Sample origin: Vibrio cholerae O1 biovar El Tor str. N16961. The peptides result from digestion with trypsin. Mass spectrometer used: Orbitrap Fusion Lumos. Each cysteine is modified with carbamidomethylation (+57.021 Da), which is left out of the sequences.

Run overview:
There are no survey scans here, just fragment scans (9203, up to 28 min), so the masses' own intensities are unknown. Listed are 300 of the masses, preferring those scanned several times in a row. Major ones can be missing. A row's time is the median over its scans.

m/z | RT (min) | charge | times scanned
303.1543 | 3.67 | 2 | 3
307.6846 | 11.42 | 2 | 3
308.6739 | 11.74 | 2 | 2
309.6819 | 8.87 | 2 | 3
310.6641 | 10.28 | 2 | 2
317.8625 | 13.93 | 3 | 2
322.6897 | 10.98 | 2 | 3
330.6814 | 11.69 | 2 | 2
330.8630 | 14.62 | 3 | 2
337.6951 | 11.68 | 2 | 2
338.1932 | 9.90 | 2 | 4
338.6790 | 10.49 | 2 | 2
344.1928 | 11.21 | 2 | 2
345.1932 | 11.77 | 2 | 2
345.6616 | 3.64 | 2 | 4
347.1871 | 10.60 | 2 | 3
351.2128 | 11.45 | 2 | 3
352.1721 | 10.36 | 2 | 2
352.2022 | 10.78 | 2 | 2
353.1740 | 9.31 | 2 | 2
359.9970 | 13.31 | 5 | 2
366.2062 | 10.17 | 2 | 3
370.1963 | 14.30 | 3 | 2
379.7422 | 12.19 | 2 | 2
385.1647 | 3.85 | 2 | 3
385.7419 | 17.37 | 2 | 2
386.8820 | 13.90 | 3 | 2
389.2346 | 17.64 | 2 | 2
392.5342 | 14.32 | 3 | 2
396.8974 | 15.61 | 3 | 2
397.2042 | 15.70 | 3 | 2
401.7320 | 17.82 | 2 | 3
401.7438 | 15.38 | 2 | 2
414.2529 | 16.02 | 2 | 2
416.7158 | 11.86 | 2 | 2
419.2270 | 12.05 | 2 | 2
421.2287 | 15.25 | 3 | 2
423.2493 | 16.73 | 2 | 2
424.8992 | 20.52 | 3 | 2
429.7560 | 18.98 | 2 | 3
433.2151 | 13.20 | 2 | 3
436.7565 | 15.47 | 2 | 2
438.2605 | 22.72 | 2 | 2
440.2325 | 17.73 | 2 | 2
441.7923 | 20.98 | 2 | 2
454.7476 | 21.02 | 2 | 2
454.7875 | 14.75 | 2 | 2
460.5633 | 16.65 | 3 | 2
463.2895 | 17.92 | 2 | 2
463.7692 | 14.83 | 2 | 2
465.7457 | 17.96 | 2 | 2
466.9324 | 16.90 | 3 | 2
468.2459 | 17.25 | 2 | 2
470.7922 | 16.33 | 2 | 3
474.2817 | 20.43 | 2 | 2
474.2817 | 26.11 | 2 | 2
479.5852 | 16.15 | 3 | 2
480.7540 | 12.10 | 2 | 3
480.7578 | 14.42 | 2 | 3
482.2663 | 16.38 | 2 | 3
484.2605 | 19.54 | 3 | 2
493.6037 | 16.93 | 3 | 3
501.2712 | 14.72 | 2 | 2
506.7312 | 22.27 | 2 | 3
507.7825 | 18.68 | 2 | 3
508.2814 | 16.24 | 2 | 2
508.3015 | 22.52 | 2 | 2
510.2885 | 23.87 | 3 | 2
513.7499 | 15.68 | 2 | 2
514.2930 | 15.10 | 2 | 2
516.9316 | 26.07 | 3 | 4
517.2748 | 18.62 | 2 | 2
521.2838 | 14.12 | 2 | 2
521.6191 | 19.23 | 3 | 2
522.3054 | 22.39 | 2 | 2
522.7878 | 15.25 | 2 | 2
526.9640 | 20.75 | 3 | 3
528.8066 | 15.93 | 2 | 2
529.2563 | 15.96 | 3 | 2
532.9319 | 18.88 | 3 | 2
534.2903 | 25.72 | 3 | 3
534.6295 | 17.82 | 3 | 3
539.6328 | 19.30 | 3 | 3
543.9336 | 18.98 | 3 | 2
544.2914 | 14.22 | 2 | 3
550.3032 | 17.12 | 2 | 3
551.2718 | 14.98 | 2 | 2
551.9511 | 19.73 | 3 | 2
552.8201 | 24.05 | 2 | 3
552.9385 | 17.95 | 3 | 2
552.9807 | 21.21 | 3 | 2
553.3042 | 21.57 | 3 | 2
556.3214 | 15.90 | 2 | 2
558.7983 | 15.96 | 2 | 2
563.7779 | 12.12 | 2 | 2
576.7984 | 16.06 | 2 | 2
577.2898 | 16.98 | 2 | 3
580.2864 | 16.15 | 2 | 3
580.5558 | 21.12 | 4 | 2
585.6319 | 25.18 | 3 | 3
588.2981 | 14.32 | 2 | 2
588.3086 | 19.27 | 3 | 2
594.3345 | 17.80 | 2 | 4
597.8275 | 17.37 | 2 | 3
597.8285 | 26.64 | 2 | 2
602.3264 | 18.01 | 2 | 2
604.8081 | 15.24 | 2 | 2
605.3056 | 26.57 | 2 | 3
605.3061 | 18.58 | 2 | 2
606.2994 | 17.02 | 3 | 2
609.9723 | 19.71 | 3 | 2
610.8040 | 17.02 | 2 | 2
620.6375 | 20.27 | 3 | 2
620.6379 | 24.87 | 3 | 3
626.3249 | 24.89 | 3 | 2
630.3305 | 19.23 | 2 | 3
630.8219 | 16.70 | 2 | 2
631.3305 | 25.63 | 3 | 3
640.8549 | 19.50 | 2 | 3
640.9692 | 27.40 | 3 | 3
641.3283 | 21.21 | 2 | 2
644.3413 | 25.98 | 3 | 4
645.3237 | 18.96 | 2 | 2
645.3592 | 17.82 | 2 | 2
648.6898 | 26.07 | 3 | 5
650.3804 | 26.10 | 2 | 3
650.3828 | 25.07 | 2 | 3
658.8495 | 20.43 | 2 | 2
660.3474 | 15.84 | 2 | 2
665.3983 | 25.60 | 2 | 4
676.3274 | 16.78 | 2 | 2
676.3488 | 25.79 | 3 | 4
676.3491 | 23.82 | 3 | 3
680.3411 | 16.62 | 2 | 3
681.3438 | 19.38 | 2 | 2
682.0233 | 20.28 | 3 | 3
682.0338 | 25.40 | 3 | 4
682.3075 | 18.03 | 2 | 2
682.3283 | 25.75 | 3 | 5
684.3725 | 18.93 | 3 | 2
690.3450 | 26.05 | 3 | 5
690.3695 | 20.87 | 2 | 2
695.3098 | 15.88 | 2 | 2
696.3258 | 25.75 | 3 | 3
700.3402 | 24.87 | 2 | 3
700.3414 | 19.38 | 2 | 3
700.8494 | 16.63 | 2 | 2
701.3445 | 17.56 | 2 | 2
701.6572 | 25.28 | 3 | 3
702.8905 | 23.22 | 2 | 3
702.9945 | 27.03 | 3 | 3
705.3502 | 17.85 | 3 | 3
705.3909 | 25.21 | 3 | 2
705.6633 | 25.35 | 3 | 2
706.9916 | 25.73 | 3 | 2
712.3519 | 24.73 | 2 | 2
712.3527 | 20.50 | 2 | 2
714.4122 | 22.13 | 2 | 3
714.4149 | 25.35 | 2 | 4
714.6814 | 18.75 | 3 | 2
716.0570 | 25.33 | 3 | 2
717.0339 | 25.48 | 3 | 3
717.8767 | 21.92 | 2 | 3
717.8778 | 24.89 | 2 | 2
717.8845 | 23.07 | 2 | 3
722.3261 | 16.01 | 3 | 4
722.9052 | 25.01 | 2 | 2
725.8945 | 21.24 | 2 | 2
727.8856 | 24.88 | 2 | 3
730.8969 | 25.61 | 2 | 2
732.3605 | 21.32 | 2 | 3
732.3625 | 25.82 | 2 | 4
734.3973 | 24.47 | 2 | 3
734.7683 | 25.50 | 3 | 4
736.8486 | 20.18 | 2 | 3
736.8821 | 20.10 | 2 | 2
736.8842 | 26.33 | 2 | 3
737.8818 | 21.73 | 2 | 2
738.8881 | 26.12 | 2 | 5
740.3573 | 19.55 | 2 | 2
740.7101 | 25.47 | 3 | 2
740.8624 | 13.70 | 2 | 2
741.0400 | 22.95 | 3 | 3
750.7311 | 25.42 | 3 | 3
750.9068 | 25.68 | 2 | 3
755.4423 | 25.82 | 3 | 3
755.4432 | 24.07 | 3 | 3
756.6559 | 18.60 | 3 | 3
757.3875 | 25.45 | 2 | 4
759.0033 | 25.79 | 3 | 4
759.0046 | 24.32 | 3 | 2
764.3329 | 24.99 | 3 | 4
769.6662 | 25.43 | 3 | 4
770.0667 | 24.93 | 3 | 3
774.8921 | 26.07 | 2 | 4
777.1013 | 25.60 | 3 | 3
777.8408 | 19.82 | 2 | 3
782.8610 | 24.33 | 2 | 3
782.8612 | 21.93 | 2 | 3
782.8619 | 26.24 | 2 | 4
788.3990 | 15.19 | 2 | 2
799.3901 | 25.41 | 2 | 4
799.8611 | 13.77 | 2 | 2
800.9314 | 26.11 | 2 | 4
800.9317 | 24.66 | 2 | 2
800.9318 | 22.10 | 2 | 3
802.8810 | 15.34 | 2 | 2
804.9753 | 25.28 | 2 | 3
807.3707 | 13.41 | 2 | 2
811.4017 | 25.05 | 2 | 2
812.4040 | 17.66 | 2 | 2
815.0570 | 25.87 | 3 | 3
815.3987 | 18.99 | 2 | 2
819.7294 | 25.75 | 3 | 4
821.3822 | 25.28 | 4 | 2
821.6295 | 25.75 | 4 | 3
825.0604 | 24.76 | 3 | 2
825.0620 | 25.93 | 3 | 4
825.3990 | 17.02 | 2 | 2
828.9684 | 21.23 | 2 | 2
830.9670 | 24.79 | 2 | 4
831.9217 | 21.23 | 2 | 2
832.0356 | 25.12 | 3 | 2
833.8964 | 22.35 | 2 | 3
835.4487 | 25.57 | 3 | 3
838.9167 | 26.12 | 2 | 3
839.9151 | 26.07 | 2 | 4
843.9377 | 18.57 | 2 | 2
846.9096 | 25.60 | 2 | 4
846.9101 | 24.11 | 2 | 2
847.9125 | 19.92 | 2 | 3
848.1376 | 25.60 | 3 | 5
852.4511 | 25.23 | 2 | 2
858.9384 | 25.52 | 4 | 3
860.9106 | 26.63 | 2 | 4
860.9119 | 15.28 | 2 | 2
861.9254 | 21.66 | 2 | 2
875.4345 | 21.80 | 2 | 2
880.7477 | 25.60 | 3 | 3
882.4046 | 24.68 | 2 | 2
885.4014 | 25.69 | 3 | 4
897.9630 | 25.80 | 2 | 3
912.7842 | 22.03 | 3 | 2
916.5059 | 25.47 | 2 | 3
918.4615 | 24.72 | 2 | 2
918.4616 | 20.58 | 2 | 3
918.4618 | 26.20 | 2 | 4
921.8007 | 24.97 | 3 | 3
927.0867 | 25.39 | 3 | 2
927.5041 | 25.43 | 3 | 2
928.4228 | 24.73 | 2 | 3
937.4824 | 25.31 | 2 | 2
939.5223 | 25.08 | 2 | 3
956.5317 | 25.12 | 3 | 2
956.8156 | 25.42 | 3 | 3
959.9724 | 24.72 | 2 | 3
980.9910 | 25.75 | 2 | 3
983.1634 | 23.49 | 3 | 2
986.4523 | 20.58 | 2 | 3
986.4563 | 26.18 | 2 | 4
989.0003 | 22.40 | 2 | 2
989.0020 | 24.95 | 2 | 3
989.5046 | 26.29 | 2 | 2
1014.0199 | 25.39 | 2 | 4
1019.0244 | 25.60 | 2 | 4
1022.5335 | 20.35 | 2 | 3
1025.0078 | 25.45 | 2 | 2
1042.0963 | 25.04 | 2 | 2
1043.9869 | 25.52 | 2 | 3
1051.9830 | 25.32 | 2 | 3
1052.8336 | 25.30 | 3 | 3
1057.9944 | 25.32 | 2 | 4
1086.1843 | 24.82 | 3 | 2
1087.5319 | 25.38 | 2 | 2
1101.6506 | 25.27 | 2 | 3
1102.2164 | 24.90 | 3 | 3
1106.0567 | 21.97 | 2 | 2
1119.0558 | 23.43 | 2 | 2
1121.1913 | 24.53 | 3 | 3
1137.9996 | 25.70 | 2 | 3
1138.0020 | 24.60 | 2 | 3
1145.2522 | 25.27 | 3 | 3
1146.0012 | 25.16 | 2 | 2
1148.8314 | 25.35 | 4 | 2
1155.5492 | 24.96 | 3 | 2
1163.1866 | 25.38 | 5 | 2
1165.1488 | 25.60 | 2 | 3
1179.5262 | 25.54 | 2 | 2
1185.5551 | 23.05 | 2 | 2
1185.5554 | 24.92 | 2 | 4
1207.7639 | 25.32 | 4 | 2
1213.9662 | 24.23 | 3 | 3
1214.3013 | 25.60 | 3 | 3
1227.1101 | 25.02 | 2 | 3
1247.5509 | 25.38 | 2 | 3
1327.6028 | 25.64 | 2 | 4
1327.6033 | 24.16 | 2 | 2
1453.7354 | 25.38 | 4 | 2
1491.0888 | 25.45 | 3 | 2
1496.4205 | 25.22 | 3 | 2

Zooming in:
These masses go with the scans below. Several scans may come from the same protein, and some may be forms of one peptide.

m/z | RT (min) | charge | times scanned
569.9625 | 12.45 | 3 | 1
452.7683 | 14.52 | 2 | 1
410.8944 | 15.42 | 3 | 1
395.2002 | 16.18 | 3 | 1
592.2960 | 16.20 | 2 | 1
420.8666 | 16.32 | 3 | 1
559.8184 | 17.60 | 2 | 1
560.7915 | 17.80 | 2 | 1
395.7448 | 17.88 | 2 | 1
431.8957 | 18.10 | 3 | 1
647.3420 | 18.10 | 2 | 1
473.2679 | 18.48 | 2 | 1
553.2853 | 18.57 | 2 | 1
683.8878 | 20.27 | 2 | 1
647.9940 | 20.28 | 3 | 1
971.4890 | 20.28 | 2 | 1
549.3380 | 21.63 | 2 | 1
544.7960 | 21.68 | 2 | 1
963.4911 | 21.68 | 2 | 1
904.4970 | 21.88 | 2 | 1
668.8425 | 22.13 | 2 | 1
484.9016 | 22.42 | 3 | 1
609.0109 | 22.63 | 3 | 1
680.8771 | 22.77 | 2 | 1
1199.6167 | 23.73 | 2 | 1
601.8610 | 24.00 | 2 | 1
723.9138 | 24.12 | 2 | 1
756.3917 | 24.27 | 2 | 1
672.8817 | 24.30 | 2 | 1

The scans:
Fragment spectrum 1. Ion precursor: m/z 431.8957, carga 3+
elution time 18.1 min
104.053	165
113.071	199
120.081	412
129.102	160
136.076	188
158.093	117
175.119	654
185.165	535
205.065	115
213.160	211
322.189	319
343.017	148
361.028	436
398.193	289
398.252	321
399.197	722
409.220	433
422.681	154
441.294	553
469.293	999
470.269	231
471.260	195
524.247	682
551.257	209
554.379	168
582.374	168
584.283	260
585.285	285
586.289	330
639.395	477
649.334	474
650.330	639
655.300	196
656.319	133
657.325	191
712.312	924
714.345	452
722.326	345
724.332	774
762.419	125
Annotation: y1 +R (175.119), y3 +AY (409.220), y4 +D (524.247), y6 +GM (712.312), b3 +RLQ (398.252), b4 +A (469.293), b5 +L (582.374), b6 +G (639.395), y1-NH3 (158.093), a4 (441.294), a5 (554.379), immonium M (104.053), immonium Y (136.076)
Interpretation: RLQALGMDAYR
Certainty: 0.99
Source protein: Penicillin-binding protein activator LpoA (lpoA, Q9KUE0)

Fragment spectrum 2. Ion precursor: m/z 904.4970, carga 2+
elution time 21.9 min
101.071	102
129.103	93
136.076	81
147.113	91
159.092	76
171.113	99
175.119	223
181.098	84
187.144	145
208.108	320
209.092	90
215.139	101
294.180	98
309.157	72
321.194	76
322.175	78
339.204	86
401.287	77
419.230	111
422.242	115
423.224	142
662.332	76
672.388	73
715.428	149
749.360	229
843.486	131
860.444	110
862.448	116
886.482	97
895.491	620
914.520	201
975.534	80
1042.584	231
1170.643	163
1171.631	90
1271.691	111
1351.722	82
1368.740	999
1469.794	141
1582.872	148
Annotation: y1 +R (175.119), y3 +LL (401.287), y5 +WQ (715.428), y6 +Q (843.486), y7 +A (914.520), y8 +Q (1042.584), y9 +Q (1170.643), y10 +T (1271.691), y11 +P (1368.740), y12 +T (1469.794), y13 +L (1582.872), b3 +QPL (339.204), y11-NH3 (1351.722), b2-H2O (208.108), b2-NH3 (209.092), b3-H2O (321.194), b3-NH3 (322.175), b4-H2O (422.242), b4-NH3 (423.224), a1 (101.071), prec-H2O²⁺ (895.491), internal LT-CO (187.144), internal LT (215.139), immonium W (159.092)
Interpretation: QPLTPTQQAQWQLLR
Certainty: 0.99
Source protein: Penicillin-binding protein activator LpoA (lpoA, Q9KUE0)

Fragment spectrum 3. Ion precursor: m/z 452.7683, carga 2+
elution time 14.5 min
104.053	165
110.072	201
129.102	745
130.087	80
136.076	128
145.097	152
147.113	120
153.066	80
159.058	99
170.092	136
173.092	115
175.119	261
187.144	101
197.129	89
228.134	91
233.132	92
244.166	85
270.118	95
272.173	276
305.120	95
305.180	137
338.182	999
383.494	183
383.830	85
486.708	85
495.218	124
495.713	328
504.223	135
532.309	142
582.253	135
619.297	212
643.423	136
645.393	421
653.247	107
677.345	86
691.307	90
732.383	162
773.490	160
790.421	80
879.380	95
Annotation: y1 +K (147.113), y3 +TG (305.180), y5 +NI (532.309), y6 +I (645.393), y7 +K (773.490), y1-H2O (129.102), y1-NH3 (130.087), immonium M (104.053)
Interpretation: MKINITGK
Certainty: 0.99
Source protein: Sigma-54 modulation protein, putative (VC_0706, Q9KU23)

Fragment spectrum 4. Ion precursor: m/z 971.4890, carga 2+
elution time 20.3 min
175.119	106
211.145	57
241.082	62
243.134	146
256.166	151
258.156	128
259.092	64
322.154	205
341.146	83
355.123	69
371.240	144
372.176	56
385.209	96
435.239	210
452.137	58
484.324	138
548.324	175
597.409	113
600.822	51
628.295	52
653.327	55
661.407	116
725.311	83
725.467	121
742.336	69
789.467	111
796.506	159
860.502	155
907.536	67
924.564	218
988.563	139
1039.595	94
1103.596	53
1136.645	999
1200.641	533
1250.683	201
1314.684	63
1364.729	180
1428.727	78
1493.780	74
Annotation: y1 +R (175.119), y2 +M(+15.99) (322.154), y3 +I (435.239), y4 +L (548.324), y5 +L (661.407), y6 +Q (789.467), y7 +A (860.502), y8 +Q (988.563), y9 +D (1103.596), y10 +P (1200.641), y10²⁺ (600.822), y11 +N (1314.684), y12 +N (1428.727), b3 +AAI (256.166), b4 +E (385.209), b6 +EN (628.295), b7 +N (742.336), y2-CH4SO (258.156), y3-CH4SO (371.240), y4-CH4SO (484.324), y5-CH4SO (597.409), y6-CH4SO (725.467), y7-CH4SO (796.506), y8-CH4SO (924.564), y9-CH4SO (1039.595), y10-CH4SO (1136.645), y11-CH4SO (1250.683), y12-CH4SO (1364.729), y13-CH4SO (1493.780), b7-NH3 (725.311), internal EE-H2O (241.082), internal IE (243.134), internal EE (259.092), internal PDQ (341.146), internal IEE (372.176), internal PDQAQL (653.327)
Interpretation: AAIEENNPDQAQLLIM(+15.99)R
Certainty: 0.99
Source protein: Penicillin-binding protein activator LpoA (lpoA, Q9KUE0)

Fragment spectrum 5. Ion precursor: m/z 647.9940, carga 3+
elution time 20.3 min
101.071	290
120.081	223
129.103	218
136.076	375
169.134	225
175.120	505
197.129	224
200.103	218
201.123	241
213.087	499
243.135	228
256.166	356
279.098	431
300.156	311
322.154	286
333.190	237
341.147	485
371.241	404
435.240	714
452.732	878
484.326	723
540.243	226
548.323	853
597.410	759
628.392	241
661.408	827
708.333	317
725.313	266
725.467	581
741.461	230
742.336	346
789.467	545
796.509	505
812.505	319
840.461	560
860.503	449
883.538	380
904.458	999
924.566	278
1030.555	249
The same neutral mass as scan 4, in a different charge state and at about the same time. The peaks in common include scan 4's b7, y1, y2, y3, y4, y5, y6 and y7.
Annotation: y1 +R (175.120), y2 +M(+15.99) (322.154), y3 +I (435.240), y4 +L (548.323), y5 +L (661.408), y6 +Q (789.467), y7 +A (860.503), b3 +AAI (256.166), b7 (742.336), y3-CH4SO (371.241), y4-CH4SO (484.326), y5-CH4SO (597.410), y6-CH4SO (725.467), y7-CH4SO (796.509), y8-CH4SO (924.566), b7-NH3 (725.313), internal PDQ (341.147), internal PDQAQ (540.243), immonium Q (101.071)
Interpretation: AAIEENNPDQAQLLIM(+15.99)R
Certainty: 0.99
Source protein: Penicillin-binding protein activator LpoA (lpoA, Q9KUE0)

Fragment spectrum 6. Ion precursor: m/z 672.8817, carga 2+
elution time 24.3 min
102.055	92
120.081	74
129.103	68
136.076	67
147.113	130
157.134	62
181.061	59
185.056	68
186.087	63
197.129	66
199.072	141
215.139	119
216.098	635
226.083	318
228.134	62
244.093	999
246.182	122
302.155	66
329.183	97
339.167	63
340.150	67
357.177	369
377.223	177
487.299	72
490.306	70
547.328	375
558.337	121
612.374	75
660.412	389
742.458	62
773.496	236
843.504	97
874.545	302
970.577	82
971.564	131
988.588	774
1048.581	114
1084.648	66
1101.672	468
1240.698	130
Annotation: y1 +K (147.113), y2 +V (246.182), y3 +M (377.223), y4 +L (490.306), y5 +G (547.328), y6 +L (660.412), y7 +L (773.496), y8 +T (874.545), y9 +N (988.588), y10 +I (1101.672), b2 +NE (244.093), b3 +I (357.177), y1-H2O (129.103), y9-H2O (970.577), y9-NH3 (971.564), y10-NH3 (1084.648), b2-H2O (226.083), b3-H2O (339.167), b3-NH3 (340.150), a2 (216.098), a3 (329.183), internal TL-H2O (197.129), internal TL (215.139), internal IN (228.134), internal GLM (302.155), immonium E (102.055)
Interpretation: NEINTLLGLMVK
Certainty: 0.99
Source protein: SecA-related protein (VC_A0628, Q9KLW3)

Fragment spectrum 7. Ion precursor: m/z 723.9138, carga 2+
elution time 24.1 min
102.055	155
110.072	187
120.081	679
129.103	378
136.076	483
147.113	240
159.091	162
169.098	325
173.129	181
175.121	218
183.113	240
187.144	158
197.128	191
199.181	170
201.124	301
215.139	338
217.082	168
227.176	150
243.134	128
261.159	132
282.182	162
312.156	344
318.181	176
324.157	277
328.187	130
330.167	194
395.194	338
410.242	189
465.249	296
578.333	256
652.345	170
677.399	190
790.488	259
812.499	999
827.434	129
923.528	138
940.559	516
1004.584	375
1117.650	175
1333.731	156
Annotation: y1 +K (147.113), y2 +N (261.159), y3 +G (318.181), y4 +F (465.249), y5 +L (578.333), y6 +V (677.399), y7 +L (790.488), y9 +DV (1004.584), y10 +I (1117.650), y12 +SE (1333.731), b2 +IS (201.124), b3 +E (330.167), y1-H2O (129.103), b2-H2O (183.113), b3-H2O (312.156), a2 (173.129), internal EI-CO (215.139), internal SE (217.082), internal EI (243.134), internal IDV (328.187), immonium E (102.055), immonium F (120.081)
Interpretation: ISEIDVLVLFGNK
Certainty: 0.99
Source protein: SecA-related protein (VC_A0628, Q9KLW3)

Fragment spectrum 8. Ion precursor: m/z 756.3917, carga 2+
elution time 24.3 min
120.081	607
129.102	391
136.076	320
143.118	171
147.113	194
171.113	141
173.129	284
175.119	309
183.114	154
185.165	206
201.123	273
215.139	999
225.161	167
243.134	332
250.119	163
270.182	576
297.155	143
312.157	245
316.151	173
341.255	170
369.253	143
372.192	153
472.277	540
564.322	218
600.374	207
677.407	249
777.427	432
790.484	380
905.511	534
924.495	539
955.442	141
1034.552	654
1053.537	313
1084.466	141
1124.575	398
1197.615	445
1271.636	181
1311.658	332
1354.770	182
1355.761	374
Annotation: y1 +R (175.119), y6 (790.484), y7 +D (905.511), y8 +E (1034.552), y9 +Y (1197.615), y10 +N (1311.658), b2 +VT (201.123), b2-H2O (183.114), b3-H2O (297.155), a2 (173.129), immonium F (120.081), immonium Y (136.076)
Interpretation: VTNYEDLLEIFR
Certainty: 0.99
Source protein: SecA-related protein (VC_A0628, Q9KLW3)
Another precursor seems to contribute: ELFAEFGEVFAVR (2+, m/z 757.38): b2 (243.134), y7 (777.427), y8 (924.495), y9 (1053.537), y10 (1124.575), y11 (1271.636)

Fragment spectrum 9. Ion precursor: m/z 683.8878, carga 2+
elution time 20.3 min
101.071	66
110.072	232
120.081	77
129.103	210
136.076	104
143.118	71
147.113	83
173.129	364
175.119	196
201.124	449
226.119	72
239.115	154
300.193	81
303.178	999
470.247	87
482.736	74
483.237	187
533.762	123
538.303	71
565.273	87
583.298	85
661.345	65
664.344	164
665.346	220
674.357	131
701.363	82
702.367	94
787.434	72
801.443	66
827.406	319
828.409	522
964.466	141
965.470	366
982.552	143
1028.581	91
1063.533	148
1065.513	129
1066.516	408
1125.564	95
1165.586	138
Annotation: y1 +R (175.119), y6 (674.357), y7 +L (787.434), y10 +GAI (1028.581), immonium Q (101.071)
Interpretation: LPQGAILSVSPER
Certainty: 0.90
Source protein: aminodeoxychorismate synthase (VC_1303, Q9KSF3)

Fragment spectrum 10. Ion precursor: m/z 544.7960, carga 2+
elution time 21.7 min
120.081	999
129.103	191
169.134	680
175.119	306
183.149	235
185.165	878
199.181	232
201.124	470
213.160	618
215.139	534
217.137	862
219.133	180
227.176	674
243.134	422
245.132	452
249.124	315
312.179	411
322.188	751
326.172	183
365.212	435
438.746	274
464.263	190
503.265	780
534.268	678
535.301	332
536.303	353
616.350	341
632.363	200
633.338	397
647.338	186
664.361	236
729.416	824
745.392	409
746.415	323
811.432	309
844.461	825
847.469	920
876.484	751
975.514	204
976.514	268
Annotation: y4 (503.265), y5 +L (616.350), y6 +E (745.392), y7 +V (844.461), b2 +LM (245.132), b7 (811.432), y1-H2O (129.103), a2 (217.137)
Interpretation: LMVELPQMK
Certainty: 0.99
Source protein: Penicillin-binding protein activator LpoA (lpoA, Q9KUE0)

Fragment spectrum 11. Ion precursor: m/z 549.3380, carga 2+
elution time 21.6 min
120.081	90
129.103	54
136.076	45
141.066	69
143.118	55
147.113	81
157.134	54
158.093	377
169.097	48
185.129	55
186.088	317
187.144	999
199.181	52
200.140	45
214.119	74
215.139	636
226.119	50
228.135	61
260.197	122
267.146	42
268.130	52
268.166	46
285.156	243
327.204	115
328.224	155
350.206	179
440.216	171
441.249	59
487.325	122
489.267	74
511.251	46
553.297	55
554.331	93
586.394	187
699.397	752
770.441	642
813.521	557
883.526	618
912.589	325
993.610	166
Annotation: y1 +K (147.113), y2 +I (260.197), y4 +NI (487.325), y5 +V (586.394), y7 +NI (813.521), y8 +V (912.589), b2 +NA (186.088), b3 +V (285.156), y1-H2O (129.103), b3-H2O (267.146), b3-NH3 (268.130), a2 (158.093), internal VNI (327.204), internal NIVN (441.249)
Interpretation: NAVNIVNIIK
Certainty: 0.99
Source protein: SecA-related protein (VC_A0628, Q9KLW3)

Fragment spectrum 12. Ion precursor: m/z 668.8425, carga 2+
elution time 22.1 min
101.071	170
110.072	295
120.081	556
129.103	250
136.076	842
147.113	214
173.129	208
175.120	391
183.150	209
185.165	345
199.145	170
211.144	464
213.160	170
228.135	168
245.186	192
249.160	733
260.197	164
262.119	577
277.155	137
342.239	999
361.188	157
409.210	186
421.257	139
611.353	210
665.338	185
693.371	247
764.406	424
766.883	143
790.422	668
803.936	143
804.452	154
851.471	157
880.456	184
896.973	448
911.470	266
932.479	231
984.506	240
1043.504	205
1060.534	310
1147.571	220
Annotation: y1 +K (147.113), y2 +L (260.197), y7 (932.479), y8 +Q (1060.534), b2 +YI (277.155), y1-H2O (129.103), y8-NH3 (1043.504), a2 (249.160), immonium Q (101.071), immonium Y (136.076)
Interpretation: YIQDEEWILK
Certainty: 0.90
Source protein: SecA-related protein (VC_A0628, Q9KLW3)
Another precursor seems to contribute: FNVLGGSLAYGHPFAATGAR (3+, m/z 669.34): y1 (175.120), b2 (262.119), b3 (361.188), y7 (693.371), y8 (790.422), y10 (984.506), y11 (1147.571)

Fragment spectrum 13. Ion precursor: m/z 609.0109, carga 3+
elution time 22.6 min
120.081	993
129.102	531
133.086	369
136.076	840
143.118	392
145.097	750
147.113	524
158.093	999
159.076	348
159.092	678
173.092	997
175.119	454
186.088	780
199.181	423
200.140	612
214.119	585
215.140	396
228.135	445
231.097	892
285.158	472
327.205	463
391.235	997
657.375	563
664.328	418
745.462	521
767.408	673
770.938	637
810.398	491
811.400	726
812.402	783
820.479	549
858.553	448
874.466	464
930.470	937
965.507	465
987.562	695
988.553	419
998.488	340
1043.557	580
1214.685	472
Against scan 11, this peptide measures about 727.35 Da heavier. Shared peaks include that scan's b2, b3 and y1. Shifted by that mass: that scan's y2 to 987.562 (y8 here), y4 to 1214.685 (y10 here).
Annotation: y1 +K (147.113), y7 (874.466), y8 +I (987.562), y10 +NI (1214.685), y11²⁺ +V (657.375), y13²⁺ +NI (770.938), y14²⁺ +V (820.479), b2 +NA (186.088), b3 +V (285.158), y1-H2O (129.102), a2 (158.093), internal VNI (327.205)
Interpretation: NAVNIVNIIKENINEK
Certainty: 0.90
Source protein: SecA-related protein (VC_A0628, Q9KLW3)

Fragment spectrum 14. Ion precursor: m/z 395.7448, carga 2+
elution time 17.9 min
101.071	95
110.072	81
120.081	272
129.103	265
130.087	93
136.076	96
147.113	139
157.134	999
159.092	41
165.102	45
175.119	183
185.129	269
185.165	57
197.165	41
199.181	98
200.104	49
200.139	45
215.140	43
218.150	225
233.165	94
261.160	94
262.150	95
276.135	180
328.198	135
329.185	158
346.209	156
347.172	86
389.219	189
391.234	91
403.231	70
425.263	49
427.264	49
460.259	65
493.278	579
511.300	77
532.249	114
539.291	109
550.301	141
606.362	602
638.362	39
Annotation: y1 +K (147.113), y2 +A (218.150), y3 +Q (346.209), y4 +F (493.278), y5 +I (606.362), b2 +AL (185.129), y1-H2O (129.103), y1-NH3 (130.087), y2-H2O (200.139), y3-H2O (328.198), y3-NH3 (329.185), a2 (157.134), internal QA (200.104), internal IF-CO (233.165), internal IF (261.160), internal FQ (276.135), internal FQA (347.172), internal IFQ (389.219), internal IFQA (460.259), immonium Q (101.071), immonium F (120.081)
Interpretation: ALIFQAK
Certainty: 0.99
Source protein: SecA-related protein (VC_A0628, Q9KLW3)
Another precursor seems to contribute: DGRPIVFVER (3+, m/z 396.56): y1 (175.119), y3 (403.231), b5 (539.291), y4 (550.301), b6 (638.362)

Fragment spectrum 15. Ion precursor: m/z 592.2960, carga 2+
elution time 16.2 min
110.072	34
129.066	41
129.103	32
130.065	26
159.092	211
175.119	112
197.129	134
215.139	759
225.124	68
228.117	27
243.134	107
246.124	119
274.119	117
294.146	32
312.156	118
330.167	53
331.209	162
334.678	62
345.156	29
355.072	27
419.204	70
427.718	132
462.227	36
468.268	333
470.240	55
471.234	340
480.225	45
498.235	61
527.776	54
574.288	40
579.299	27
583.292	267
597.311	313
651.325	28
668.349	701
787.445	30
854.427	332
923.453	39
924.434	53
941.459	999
Annotation: y1 +R (175.119), y3 +GV (331.209), y4 +H (468.268), y5 +E (597.311), y6 +A (668.349), y6²⁺ (334.678), y7 +W (854.427), y7²⁺ (427.718), y8 +S (941.459), y8²⁺ (471.234), y9²⁺ +I (527.776), b2 +EI (243.134), b3 +S (330.167), y5-H2O (579.299), y6-NH3 (651.325), y7-NH3²⁺ (419.204), y8-H2O (923.453), y8-NH3 (924.434), y8-H2O²⁺ (462.227), b2-H2O (225.124), b3-H2O (312.156), b4-H2O (498.235), a2 (215.139), prec-H2O²⁺ (583.292), internal SW-CO (246.124), internal SW (274.119), internal SWA (345.156), immonium H (110.072), immonium W (159.092)
Interpretation: EISWAEHGVR
Certainty: 0.99
Source protein: Penicillin-binding protein activator LpoA (lpoA, Q9KUE0)

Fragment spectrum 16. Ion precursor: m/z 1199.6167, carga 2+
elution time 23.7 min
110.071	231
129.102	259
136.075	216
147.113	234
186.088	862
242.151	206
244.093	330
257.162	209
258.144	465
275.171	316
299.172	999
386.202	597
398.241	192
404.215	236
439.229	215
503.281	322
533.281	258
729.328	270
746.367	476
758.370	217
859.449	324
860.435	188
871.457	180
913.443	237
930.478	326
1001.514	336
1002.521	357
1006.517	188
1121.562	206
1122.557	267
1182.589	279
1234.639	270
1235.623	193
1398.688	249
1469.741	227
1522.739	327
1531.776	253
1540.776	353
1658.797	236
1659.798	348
Annotation: y1 +K (147.113), y2 +Q (275.171), y3 +E (404.215), y4 +V (503.281), y6 +NE (746.367), y7 +I (859.449), y8 +A (930.478), y9 +A (1001.514), y14 (1658.797), b2 +GQ (186.088), b3 +L (299.172), b4 +V (398.241), b10 (1006.517), b11 +D (1121.562), b12 +L (1234.639), y1-H2O (129.102), y2-H2O (257.162), y2-NH3 (258.144), y3-H2O (386.202), y6-NH3 (729.328), y16-NH3²⁺ (913.443), b15-NH3 (1522.739), internal QL (242.151), internal NE (244.093), immonium H (110.071), immonium Y (136.075), y9+i (1002.521), b11+i (1122.557), y14+i (1659.798)
Interpretation: GQLVASAIHEDLYAAINEVEQK
Certainty: 0.99
Source protein: Sigma-54 modulation protein, putative (VC_0706, Q9KU23)

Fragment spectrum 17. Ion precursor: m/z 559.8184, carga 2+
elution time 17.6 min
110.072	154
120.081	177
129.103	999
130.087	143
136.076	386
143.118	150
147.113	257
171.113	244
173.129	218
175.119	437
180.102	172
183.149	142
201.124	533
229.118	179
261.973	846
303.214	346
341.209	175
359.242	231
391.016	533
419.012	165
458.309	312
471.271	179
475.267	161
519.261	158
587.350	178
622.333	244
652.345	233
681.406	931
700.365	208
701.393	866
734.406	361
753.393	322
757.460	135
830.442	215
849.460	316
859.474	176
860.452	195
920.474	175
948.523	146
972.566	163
Annotation: y1 +R (175.119), y2 +K (303.214), y4 +GD (475.267), y5 +F (622.333), y7 +NL (849.460), y8 +V (948.523), b2 +VA (171.113), b7 (701.393), a2 (143.118), immonium F (120.081)
Interpretation: VAVNLFGDKR
Certainty: 0.99
Source protein: Penicillin-binding protein activator LpoA (lpoA, Q9KUE0)

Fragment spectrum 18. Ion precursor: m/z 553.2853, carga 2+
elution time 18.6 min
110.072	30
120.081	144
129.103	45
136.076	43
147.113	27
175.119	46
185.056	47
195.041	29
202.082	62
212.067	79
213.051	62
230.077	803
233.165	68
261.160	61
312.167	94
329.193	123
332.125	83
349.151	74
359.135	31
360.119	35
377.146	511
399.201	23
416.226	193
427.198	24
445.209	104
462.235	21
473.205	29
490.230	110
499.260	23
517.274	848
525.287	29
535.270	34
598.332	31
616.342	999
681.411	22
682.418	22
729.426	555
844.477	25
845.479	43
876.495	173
Annotation: y1 +R (175.119), y3 +PG (329.193), y4 +S (416.226), y5 +T (517.274), y6 +V (616.342), y7 +L (729.426), y8 +F (876.495), b2 +DN (230.077), b3 +F (377.146), b4 +L (490.230), y3-NH3 (312.167), y4-NH3 (399.201), y5-H2O (499.260), y6-H2O (598.332), b2-H2O (212.067), b2-NH3 (213.051), b3-H2O (359.135), b3-NH3 (360.119), b4-NH3 (473.205), a2 (202.082), a3 (349.151), a4 (462.235), internal FL-CO (233.165), internal FL (261.160), immonium F (120.081)
Interpretation: DNFLVTSPGR
Certainty: 0.99
Source protein: SecA-related protein (VC_A0628, Q9KLW3)

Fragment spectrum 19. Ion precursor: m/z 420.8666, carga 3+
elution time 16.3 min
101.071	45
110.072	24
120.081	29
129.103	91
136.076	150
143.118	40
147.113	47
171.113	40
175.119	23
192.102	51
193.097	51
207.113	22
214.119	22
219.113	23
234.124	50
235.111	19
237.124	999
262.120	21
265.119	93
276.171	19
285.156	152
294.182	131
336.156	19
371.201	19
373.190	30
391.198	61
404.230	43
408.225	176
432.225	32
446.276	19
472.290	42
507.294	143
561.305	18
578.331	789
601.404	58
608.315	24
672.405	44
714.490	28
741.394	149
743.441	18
Annotation: y1 +R (175.119), immonium H (110.072), immonium Y (136.076)
Interpretation: DEELHADYIR
Certainty: 0.55
Competing matches: INQFGYEDFK (prob. 0.05); something else (prob. 0.40)
Source protein: Transcriptional reguator, TetR family (VC_0333, Q9KV25), if the peptide is right
Another precursor seems to contribute: TYAVNFK (2+, m/z 421.72): y1 (147.113), b2 (265.119), y2 (294.182), b3 (336.156), y3 (408.225), y4 (507.294), y5 (578.331), y6 (741.394)

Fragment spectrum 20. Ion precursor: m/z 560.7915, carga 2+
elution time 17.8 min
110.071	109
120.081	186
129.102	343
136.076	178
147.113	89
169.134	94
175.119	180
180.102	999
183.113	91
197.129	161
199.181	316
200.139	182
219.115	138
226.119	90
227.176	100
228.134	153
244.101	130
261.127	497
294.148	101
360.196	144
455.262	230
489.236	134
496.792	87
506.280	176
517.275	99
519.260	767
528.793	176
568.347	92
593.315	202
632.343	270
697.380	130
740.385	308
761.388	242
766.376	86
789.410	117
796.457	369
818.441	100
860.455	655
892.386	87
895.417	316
Annotation: y1 +K (147.113), y2 +M(+15.99) (294.148), y4 +PQ (519.260), y5 +L (632.343), y6 +E (761.388), y7 +V (860.455), b2 +LM(+15.99) (261.127), b3 +V (360.196), b4 +E (489.236), y1-H2O (129.102), y4-CH4SO (455.262), y5-CH4SO (568.347), y7-CH4SO (796.457), b2-CH4SO (197.129), prec-CH4SO²⁺ (528.793)
Interpretation: LM(+15.99)VELPQM(+15.99)K
Certainty: 0.99
Source protein: Penicillin-binding protein activator LpoA (lpoA, Q9KUE0)

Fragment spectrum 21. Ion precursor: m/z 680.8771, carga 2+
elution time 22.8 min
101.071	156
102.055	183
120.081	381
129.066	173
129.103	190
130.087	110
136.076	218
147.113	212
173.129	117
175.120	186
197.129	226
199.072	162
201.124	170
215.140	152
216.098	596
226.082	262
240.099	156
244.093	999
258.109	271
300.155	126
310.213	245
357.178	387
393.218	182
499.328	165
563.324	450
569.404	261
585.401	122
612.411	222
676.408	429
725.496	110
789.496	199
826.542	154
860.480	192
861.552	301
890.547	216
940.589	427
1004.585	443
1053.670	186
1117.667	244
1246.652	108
Against scan 6, the neutral mass is about 15.99 Da heavier. Shared peaks include that scan's b2, b3 and y1. Shifted by that mass: that scan's y3 to 393.218, y5 to 563.324, y6 to 676.408, y7 to 789.496, y8 to 890.547.
Annotation: y1 +K (147.113), y3 +M(+15.99)V (393.218), y5 +GL (563.324), y6 +L (676.408), y7 +L (789.496), y8 +T (890.547), y9 +N (1004.585), y10 +I (1117.667), b2 +NE (244.093), b3 +I (357.178), y1-H2O (129.103), y1-NH3 (130.087), y5-CH4SO (499.328), y6-CH4SO (612.411), y7-CH4SO (725.496), y8-CH4SO (826.542), y9-CH4SO (940.589), y10-CH4SO (1053.670), b2-H2O (226.082), a2 (216.098), internal TL-H2O (197.129), internal TL (215.140), immonium E (102.055)
Interpretation: NEINTLLGLM(+15.99)VK
Certainty: 0.99
Source protein: SecA-related protein (VC_A0628, Q9KLW3)

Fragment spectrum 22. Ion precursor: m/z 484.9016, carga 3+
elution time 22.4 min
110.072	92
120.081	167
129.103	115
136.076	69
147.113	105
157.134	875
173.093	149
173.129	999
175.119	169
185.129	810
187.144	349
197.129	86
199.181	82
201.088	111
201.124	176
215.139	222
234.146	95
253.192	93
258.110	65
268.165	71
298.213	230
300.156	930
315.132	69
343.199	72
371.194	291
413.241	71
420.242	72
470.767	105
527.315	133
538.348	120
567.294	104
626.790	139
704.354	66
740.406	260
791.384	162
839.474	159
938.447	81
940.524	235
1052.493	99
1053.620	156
Annotation: y1 +K (147.113), y2 +S (234.146), y4 +WF (567.294), y5 +H (704.354), y6 +S (791.384), y7 +F (938.447), y8 +N (1052.493), y10²⁺ +AE (626.790), b2 +SI (201.124), y1-H2O (129.103), a2 (173.129), internal AEN (315.132), immonium H (110.072), immonium F (120.081)
Interpretation: SIAENFSHWFSK
Certainty: 0.99
Source protein: SecA-related protein (VC_A0628, Q9KLW3)

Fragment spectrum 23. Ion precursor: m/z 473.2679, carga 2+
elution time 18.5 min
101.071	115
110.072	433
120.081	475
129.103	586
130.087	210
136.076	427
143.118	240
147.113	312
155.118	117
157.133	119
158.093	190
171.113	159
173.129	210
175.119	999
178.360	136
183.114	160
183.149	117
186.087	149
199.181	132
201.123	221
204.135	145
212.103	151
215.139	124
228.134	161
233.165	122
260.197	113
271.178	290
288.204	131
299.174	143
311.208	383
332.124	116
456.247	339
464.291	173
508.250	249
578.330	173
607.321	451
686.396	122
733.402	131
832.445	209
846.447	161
Annotation: y1 +K (147.113), y8 (832.445), y1-H2O (129.103), y1-NH3 (130.087), a2 (201.123)
Interpretation: IDIDAISAK
Certainty: 0.90
Source protein: SecA-related protein (VC_A0628, Q9KLW3)

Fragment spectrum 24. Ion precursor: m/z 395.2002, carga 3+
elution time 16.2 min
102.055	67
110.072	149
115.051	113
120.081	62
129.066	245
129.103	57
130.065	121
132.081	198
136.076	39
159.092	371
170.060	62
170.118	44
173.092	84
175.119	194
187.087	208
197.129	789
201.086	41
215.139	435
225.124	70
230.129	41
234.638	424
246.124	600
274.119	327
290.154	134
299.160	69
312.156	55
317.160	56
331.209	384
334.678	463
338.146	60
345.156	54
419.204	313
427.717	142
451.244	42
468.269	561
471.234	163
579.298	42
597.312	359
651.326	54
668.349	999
The same neutral mass as scan 15, in a different charge state and at about the same time. The peaks in common include scan 15's y1, y3, y4, y5, y6, y6²⁺, y7²⁺ and y8²⁺.
Annotation: y1 +R (175.119), y3 +GV (331.209), y4 +H (468.269), y4²⁺ (234.638), y5 +E (597.312), y5²⁺ (299.160), y6 +A (668.349), y6²⁺ (334.678), y7²⁺ +W (427.717), y8²⁺ +S (471.234), y4-NH3 (451.244), y5-H2O (579.298), y5-H2O²⁺ (290.154), y6-NH3 (651.326), y7-NH3²⁺ (419.204), b2-H2O (225.124), b3-H2O (312.156), a1 (102.055), a2 (215.139), internal AE-CO (173.092), internal AE (201.086), internal SW-CO (246.124), internal SW (274.119), internal AEH (338.146), internal SWA (345.156), immonium H (110.072), immonium W (159.092)
Interpretation: EISWAEHGVR
Certainty: 0.99
Source protein: Penicillin-binding protein activator LpoA (lpoA, Q9KUE0)

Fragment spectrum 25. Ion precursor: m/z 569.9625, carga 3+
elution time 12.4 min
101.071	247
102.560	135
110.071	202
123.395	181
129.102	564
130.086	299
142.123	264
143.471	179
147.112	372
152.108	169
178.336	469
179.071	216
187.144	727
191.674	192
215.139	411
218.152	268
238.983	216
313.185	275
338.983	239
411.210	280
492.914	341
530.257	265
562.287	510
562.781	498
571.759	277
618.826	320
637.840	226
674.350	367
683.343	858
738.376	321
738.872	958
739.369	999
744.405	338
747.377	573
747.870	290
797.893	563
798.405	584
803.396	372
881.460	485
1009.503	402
Annotation: y1 +K (147.112), y2 +A (218.152), y7 (744.405), y8 +H (881.460), y9 +Q (1009.503), y10²⁺ +N (562.287), y11²⁺ +L (618.826), y12²⁺ +E (683.343), y13²⁺ +Q (747.377), y14²⁺ +T (797.893), b2 +LT (215.139), y1-H2O (129.102), y1-NH3 (130.086), y12-H2O²⁺ (674.350), y13-H2O²⁺ (738.376), y13-NH3²⁺ (738.872), a2 (187.144), immonium Q (101.071), immonium H (110.071), y13-NH3²⁺+i (739.369)
Interpretation: LTQELNQHAQQQAAK
Certainty: 0.99
Source protein: Sensory histidine kinase/phosphatase NtrB (VC_2748, Q9KNJ0)

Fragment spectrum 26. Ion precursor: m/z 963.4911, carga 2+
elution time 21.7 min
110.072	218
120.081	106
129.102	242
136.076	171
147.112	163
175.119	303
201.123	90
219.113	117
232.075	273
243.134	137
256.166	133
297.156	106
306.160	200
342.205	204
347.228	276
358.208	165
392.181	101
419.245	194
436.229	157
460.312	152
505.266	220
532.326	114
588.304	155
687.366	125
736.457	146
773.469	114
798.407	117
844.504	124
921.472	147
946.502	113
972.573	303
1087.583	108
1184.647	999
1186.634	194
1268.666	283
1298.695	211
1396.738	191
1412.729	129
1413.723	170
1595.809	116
Compared with scan 5, this peptide measures about 15.99 Da lighter. The peaks in common include that scan's b3 and y1. Shifted by that mass: that scan's y2 to 306.160, y3 to 419.245, y4 to 532.326, y6 to 773.469, y7 to 844.504.
Annotation: y1 +R (175.119), y2 +M (306.160), y3 +I (419.245), y4 +L (532.326), y6 +QL (773.469), y7 +A (844.504), y8 +Q (972.573), y9 +D (1087.583), y10 +P (1184.647), y11 +N (1298.695), y12 +N (1412.729), b3 +AAI (256.166), y12+i (1413.723)
Interpretation: AAIEENNPDQAQLLIMR
Certainty: 0.99
Source protein: Penicillin-binding protein activator LpoA (lpoA, Q9KUE0)

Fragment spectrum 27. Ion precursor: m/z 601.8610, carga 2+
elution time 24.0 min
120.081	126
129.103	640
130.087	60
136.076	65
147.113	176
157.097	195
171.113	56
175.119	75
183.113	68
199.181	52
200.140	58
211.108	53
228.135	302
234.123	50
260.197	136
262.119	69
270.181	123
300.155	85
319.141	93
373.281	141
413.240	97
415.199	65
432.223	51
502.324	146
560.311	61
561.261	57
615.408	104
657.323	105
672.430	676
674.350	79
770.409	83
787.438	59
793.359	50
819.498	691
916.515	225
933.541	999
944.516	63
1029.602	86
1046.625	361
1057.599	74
Annotation: y1 +K (147.113), y2 +L (260.197), y3 +L (373.281), y4 +E (502.324), y5 +L (615.408), y6 +G (672.430), y7 +F (819.498), y8 +N (933.541), y9 +I (1046.625), b2 +GV (157.097), b3 +I (270.181), y1-NH3 (130.087), y8-NH3 (916.515), y9-NH3 (1029.602), a2 (129.103), internal GL (171.113), internal IN-CO (200.140), internal IN (228.135), internal NF-CO (234.123), internal NF (262.119), internal GLE (300.155), internal NFG (319.141), internal GLEL (413.240), internal INFG (432.223), immonium F (120.081)
Interpretation: GVINFGLELLK
Certainty: 0.99
Source protein: SecA-related protein (VC_A0628, Q9KLW3)

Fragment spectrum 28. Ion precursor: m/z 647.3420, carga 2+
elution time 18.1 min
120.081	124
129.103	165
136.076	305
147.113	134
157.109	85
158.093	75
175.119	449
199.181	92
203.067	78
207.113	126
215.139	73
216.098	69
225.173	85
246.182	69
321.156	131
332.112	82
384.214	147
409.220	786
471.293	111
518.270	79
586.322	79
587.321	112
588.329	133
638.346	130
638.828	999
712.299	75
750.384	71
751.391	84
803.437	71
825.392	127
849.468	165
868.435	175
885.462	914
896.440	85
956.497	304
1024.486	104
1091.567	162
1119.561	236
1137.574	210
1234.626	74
Annotation: y1 +R (175.119), y3 +AY (409.220), y7 (825.392), y9 +QA (1024.486), y10 +L (1137.574), b8 (885.462), b9 +A (956.497), b10 +Y (1119.561), y1-H2O (157.109), y1-NH3 (158.093), y2-NH3 (321.156), b8-NH3 (868.435), a10 (1091.567), prec-NH3²⁺ (638.828), immonium Y (136.076)
Interpretation: RLQALGMDAYR
Certainty: 0.99
Source protein: Penicillin-binding protein activator LpoA (lpoA, Q9KUE0)

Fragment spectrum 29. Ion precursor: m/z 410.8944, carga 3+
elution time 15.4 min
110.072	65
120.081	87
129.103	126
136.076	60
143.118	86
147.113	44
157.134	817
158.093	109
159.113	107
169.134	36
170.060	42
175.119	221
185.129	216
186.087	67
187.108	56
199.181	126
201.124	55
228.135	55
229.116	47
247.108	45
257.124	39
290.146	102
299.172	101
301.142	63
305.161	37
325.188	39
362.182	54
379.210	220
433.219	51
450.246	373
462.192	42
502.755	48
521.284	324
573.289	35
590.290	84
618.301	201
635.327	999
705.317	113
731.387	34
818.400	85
Annotation: y1 +R (175.119), y2 +D (290.146), y4 +GD (462.192), y5 +K (590.290), y6 +D (705.317), y7 +I (818.400), y9²⁺ +SV (502.755), y1-NH3 (158.093), a2 (199.181)
Interpretation: LISVIDKGDDR
Certainty: 0.99
Source protein: SecA-related protein (VC_A0628, Q9KLW3)
Another precursor seems to contribute: ALNAAGFR (2+, m/z 410.23): b2 (185.129), b3 (299.172), y3 (379.210), y4 (450.246), y5 (521.284), y6 (635.327)

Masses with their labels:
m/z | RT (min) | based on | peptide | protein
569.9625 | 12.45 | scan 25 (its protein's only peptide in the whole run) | LTQELNQHAQQQAAK | Sensory histidine kinase/phosphatase NtrB (Q9KNJ0) (rests on one peptide)
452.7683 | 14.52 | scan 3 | MKINITGK | Sigma-54 modulation protein, putative (Q9KU23)
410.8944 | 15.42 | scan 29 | LISVIDKGDDR | SecA-related protein (Q9KLW3)
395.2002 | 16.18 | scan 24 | EISWAEHGVR | lpoA
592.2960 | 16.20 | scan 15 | EISWAEHGVR | lpoA
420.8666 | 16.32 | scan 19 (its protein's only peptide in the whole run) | DEELHADYIR (uncertain) | Transcriptional reguator, TetR family (Q9KV25), if the peptide is right (rests on one peptide)
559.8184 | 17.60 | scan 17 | VAVNLFGDKR | lpoA
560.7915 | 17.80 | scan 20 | LM(+15.99)VELPQM(+15.99)K | lpoA
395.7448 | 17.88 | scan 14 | ALIFQAK | SecA-related protein (Q9KLW3)
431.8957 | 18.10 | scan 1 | RLQALGMDAYR | lpoA
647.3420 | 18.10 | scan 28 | RLQALGMDAYR | lpoA
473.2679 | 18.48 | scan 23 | IDIDAISAK | SecA-related protein (Q9KLW3)
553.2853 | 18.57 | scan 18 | DNFLVTSPGR | SecA-related protein (Q9KLW3)
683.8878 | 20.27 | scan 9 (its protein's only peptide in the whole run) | LPQGAILSVSPER | aminodeoxychorismate synthase (Q9KSF3) (rests on one peptide)
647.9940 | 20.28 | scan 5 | AAIEENNPDQAQLLIM(+15.99)R | lpoA
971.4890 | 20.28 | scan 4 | AAIEENNPDQAQLLIM(+15.99)R | lpoA
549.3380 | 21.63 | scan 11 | NAVNIVNIIK | SecA-related protein (Q9KLW3)
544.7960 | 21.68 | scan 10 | LMVELPQMK | lpoA
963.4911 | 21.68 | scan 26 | AAIEENNPDQAQLLIMR | lpoA
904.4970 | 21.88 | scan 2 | QPLTPTQQAQWQLLR | lpoA
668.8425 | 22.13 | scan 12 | YIQDEEWILK | SecA-related protein (Q9KLW3)
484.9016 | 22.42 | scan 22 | SIAENFSHWFSK | SecA-related protein (Q9KLW3)
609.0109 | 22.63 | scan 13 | NAVNIVNIIKENINEK | SecA-related protein (Q9KLW3)
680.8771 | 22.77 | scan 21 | NEINTLLGLM(+15.99)VK | SecA-related protein (Q9KLW3)
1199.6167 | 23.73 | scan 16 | GQLVASAIHEDLYAAINEVEQK | Sigma-54 modulation protein, putative (Q9KU23)
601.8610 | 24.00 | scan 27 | GVINFGLELLK | SecA-related protein (Q9KLW3)
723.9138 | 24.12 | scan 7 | ISEIDVLVLFGNK | SecA-related protein (Q9KLW3)
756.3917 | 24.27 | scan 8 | VTNYEDLLEIFR | SecA-related protein (Q9KLW3)
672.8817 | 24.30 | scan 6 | NEINTLLGLMVK | SecA-related protein (Q9KLW3)

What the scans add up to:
- Scans 1, 2, 4, 5, 10, 15, 17, 20, 24, 26 and 28: 6 peptides of Penicillin-binding protein activator LpoA (lpoA, Q9KUE0). These scans cover residues 72-88, 92-106, 418-427, 550-569 and 594-603 of its 603 residues.
- Scans 3 and 16: 2 peptides of Sigma-54 modulation protein, putative (VC_0706, Q9KU23). These scans cover residues 1-8 and 60-81 of its 108 residues.
- Scans 6, 7, 8, 11, 12, 13, 14, 18, 21, 22, 23, 27 and 29: 12 peptides of SecA-related protein (VC_A0628, Q9KLW3). These scans cover residues 36-57, 63-74, 160-169, 177-192, 200-220, 335-354 and 553-574 of its 724 residues.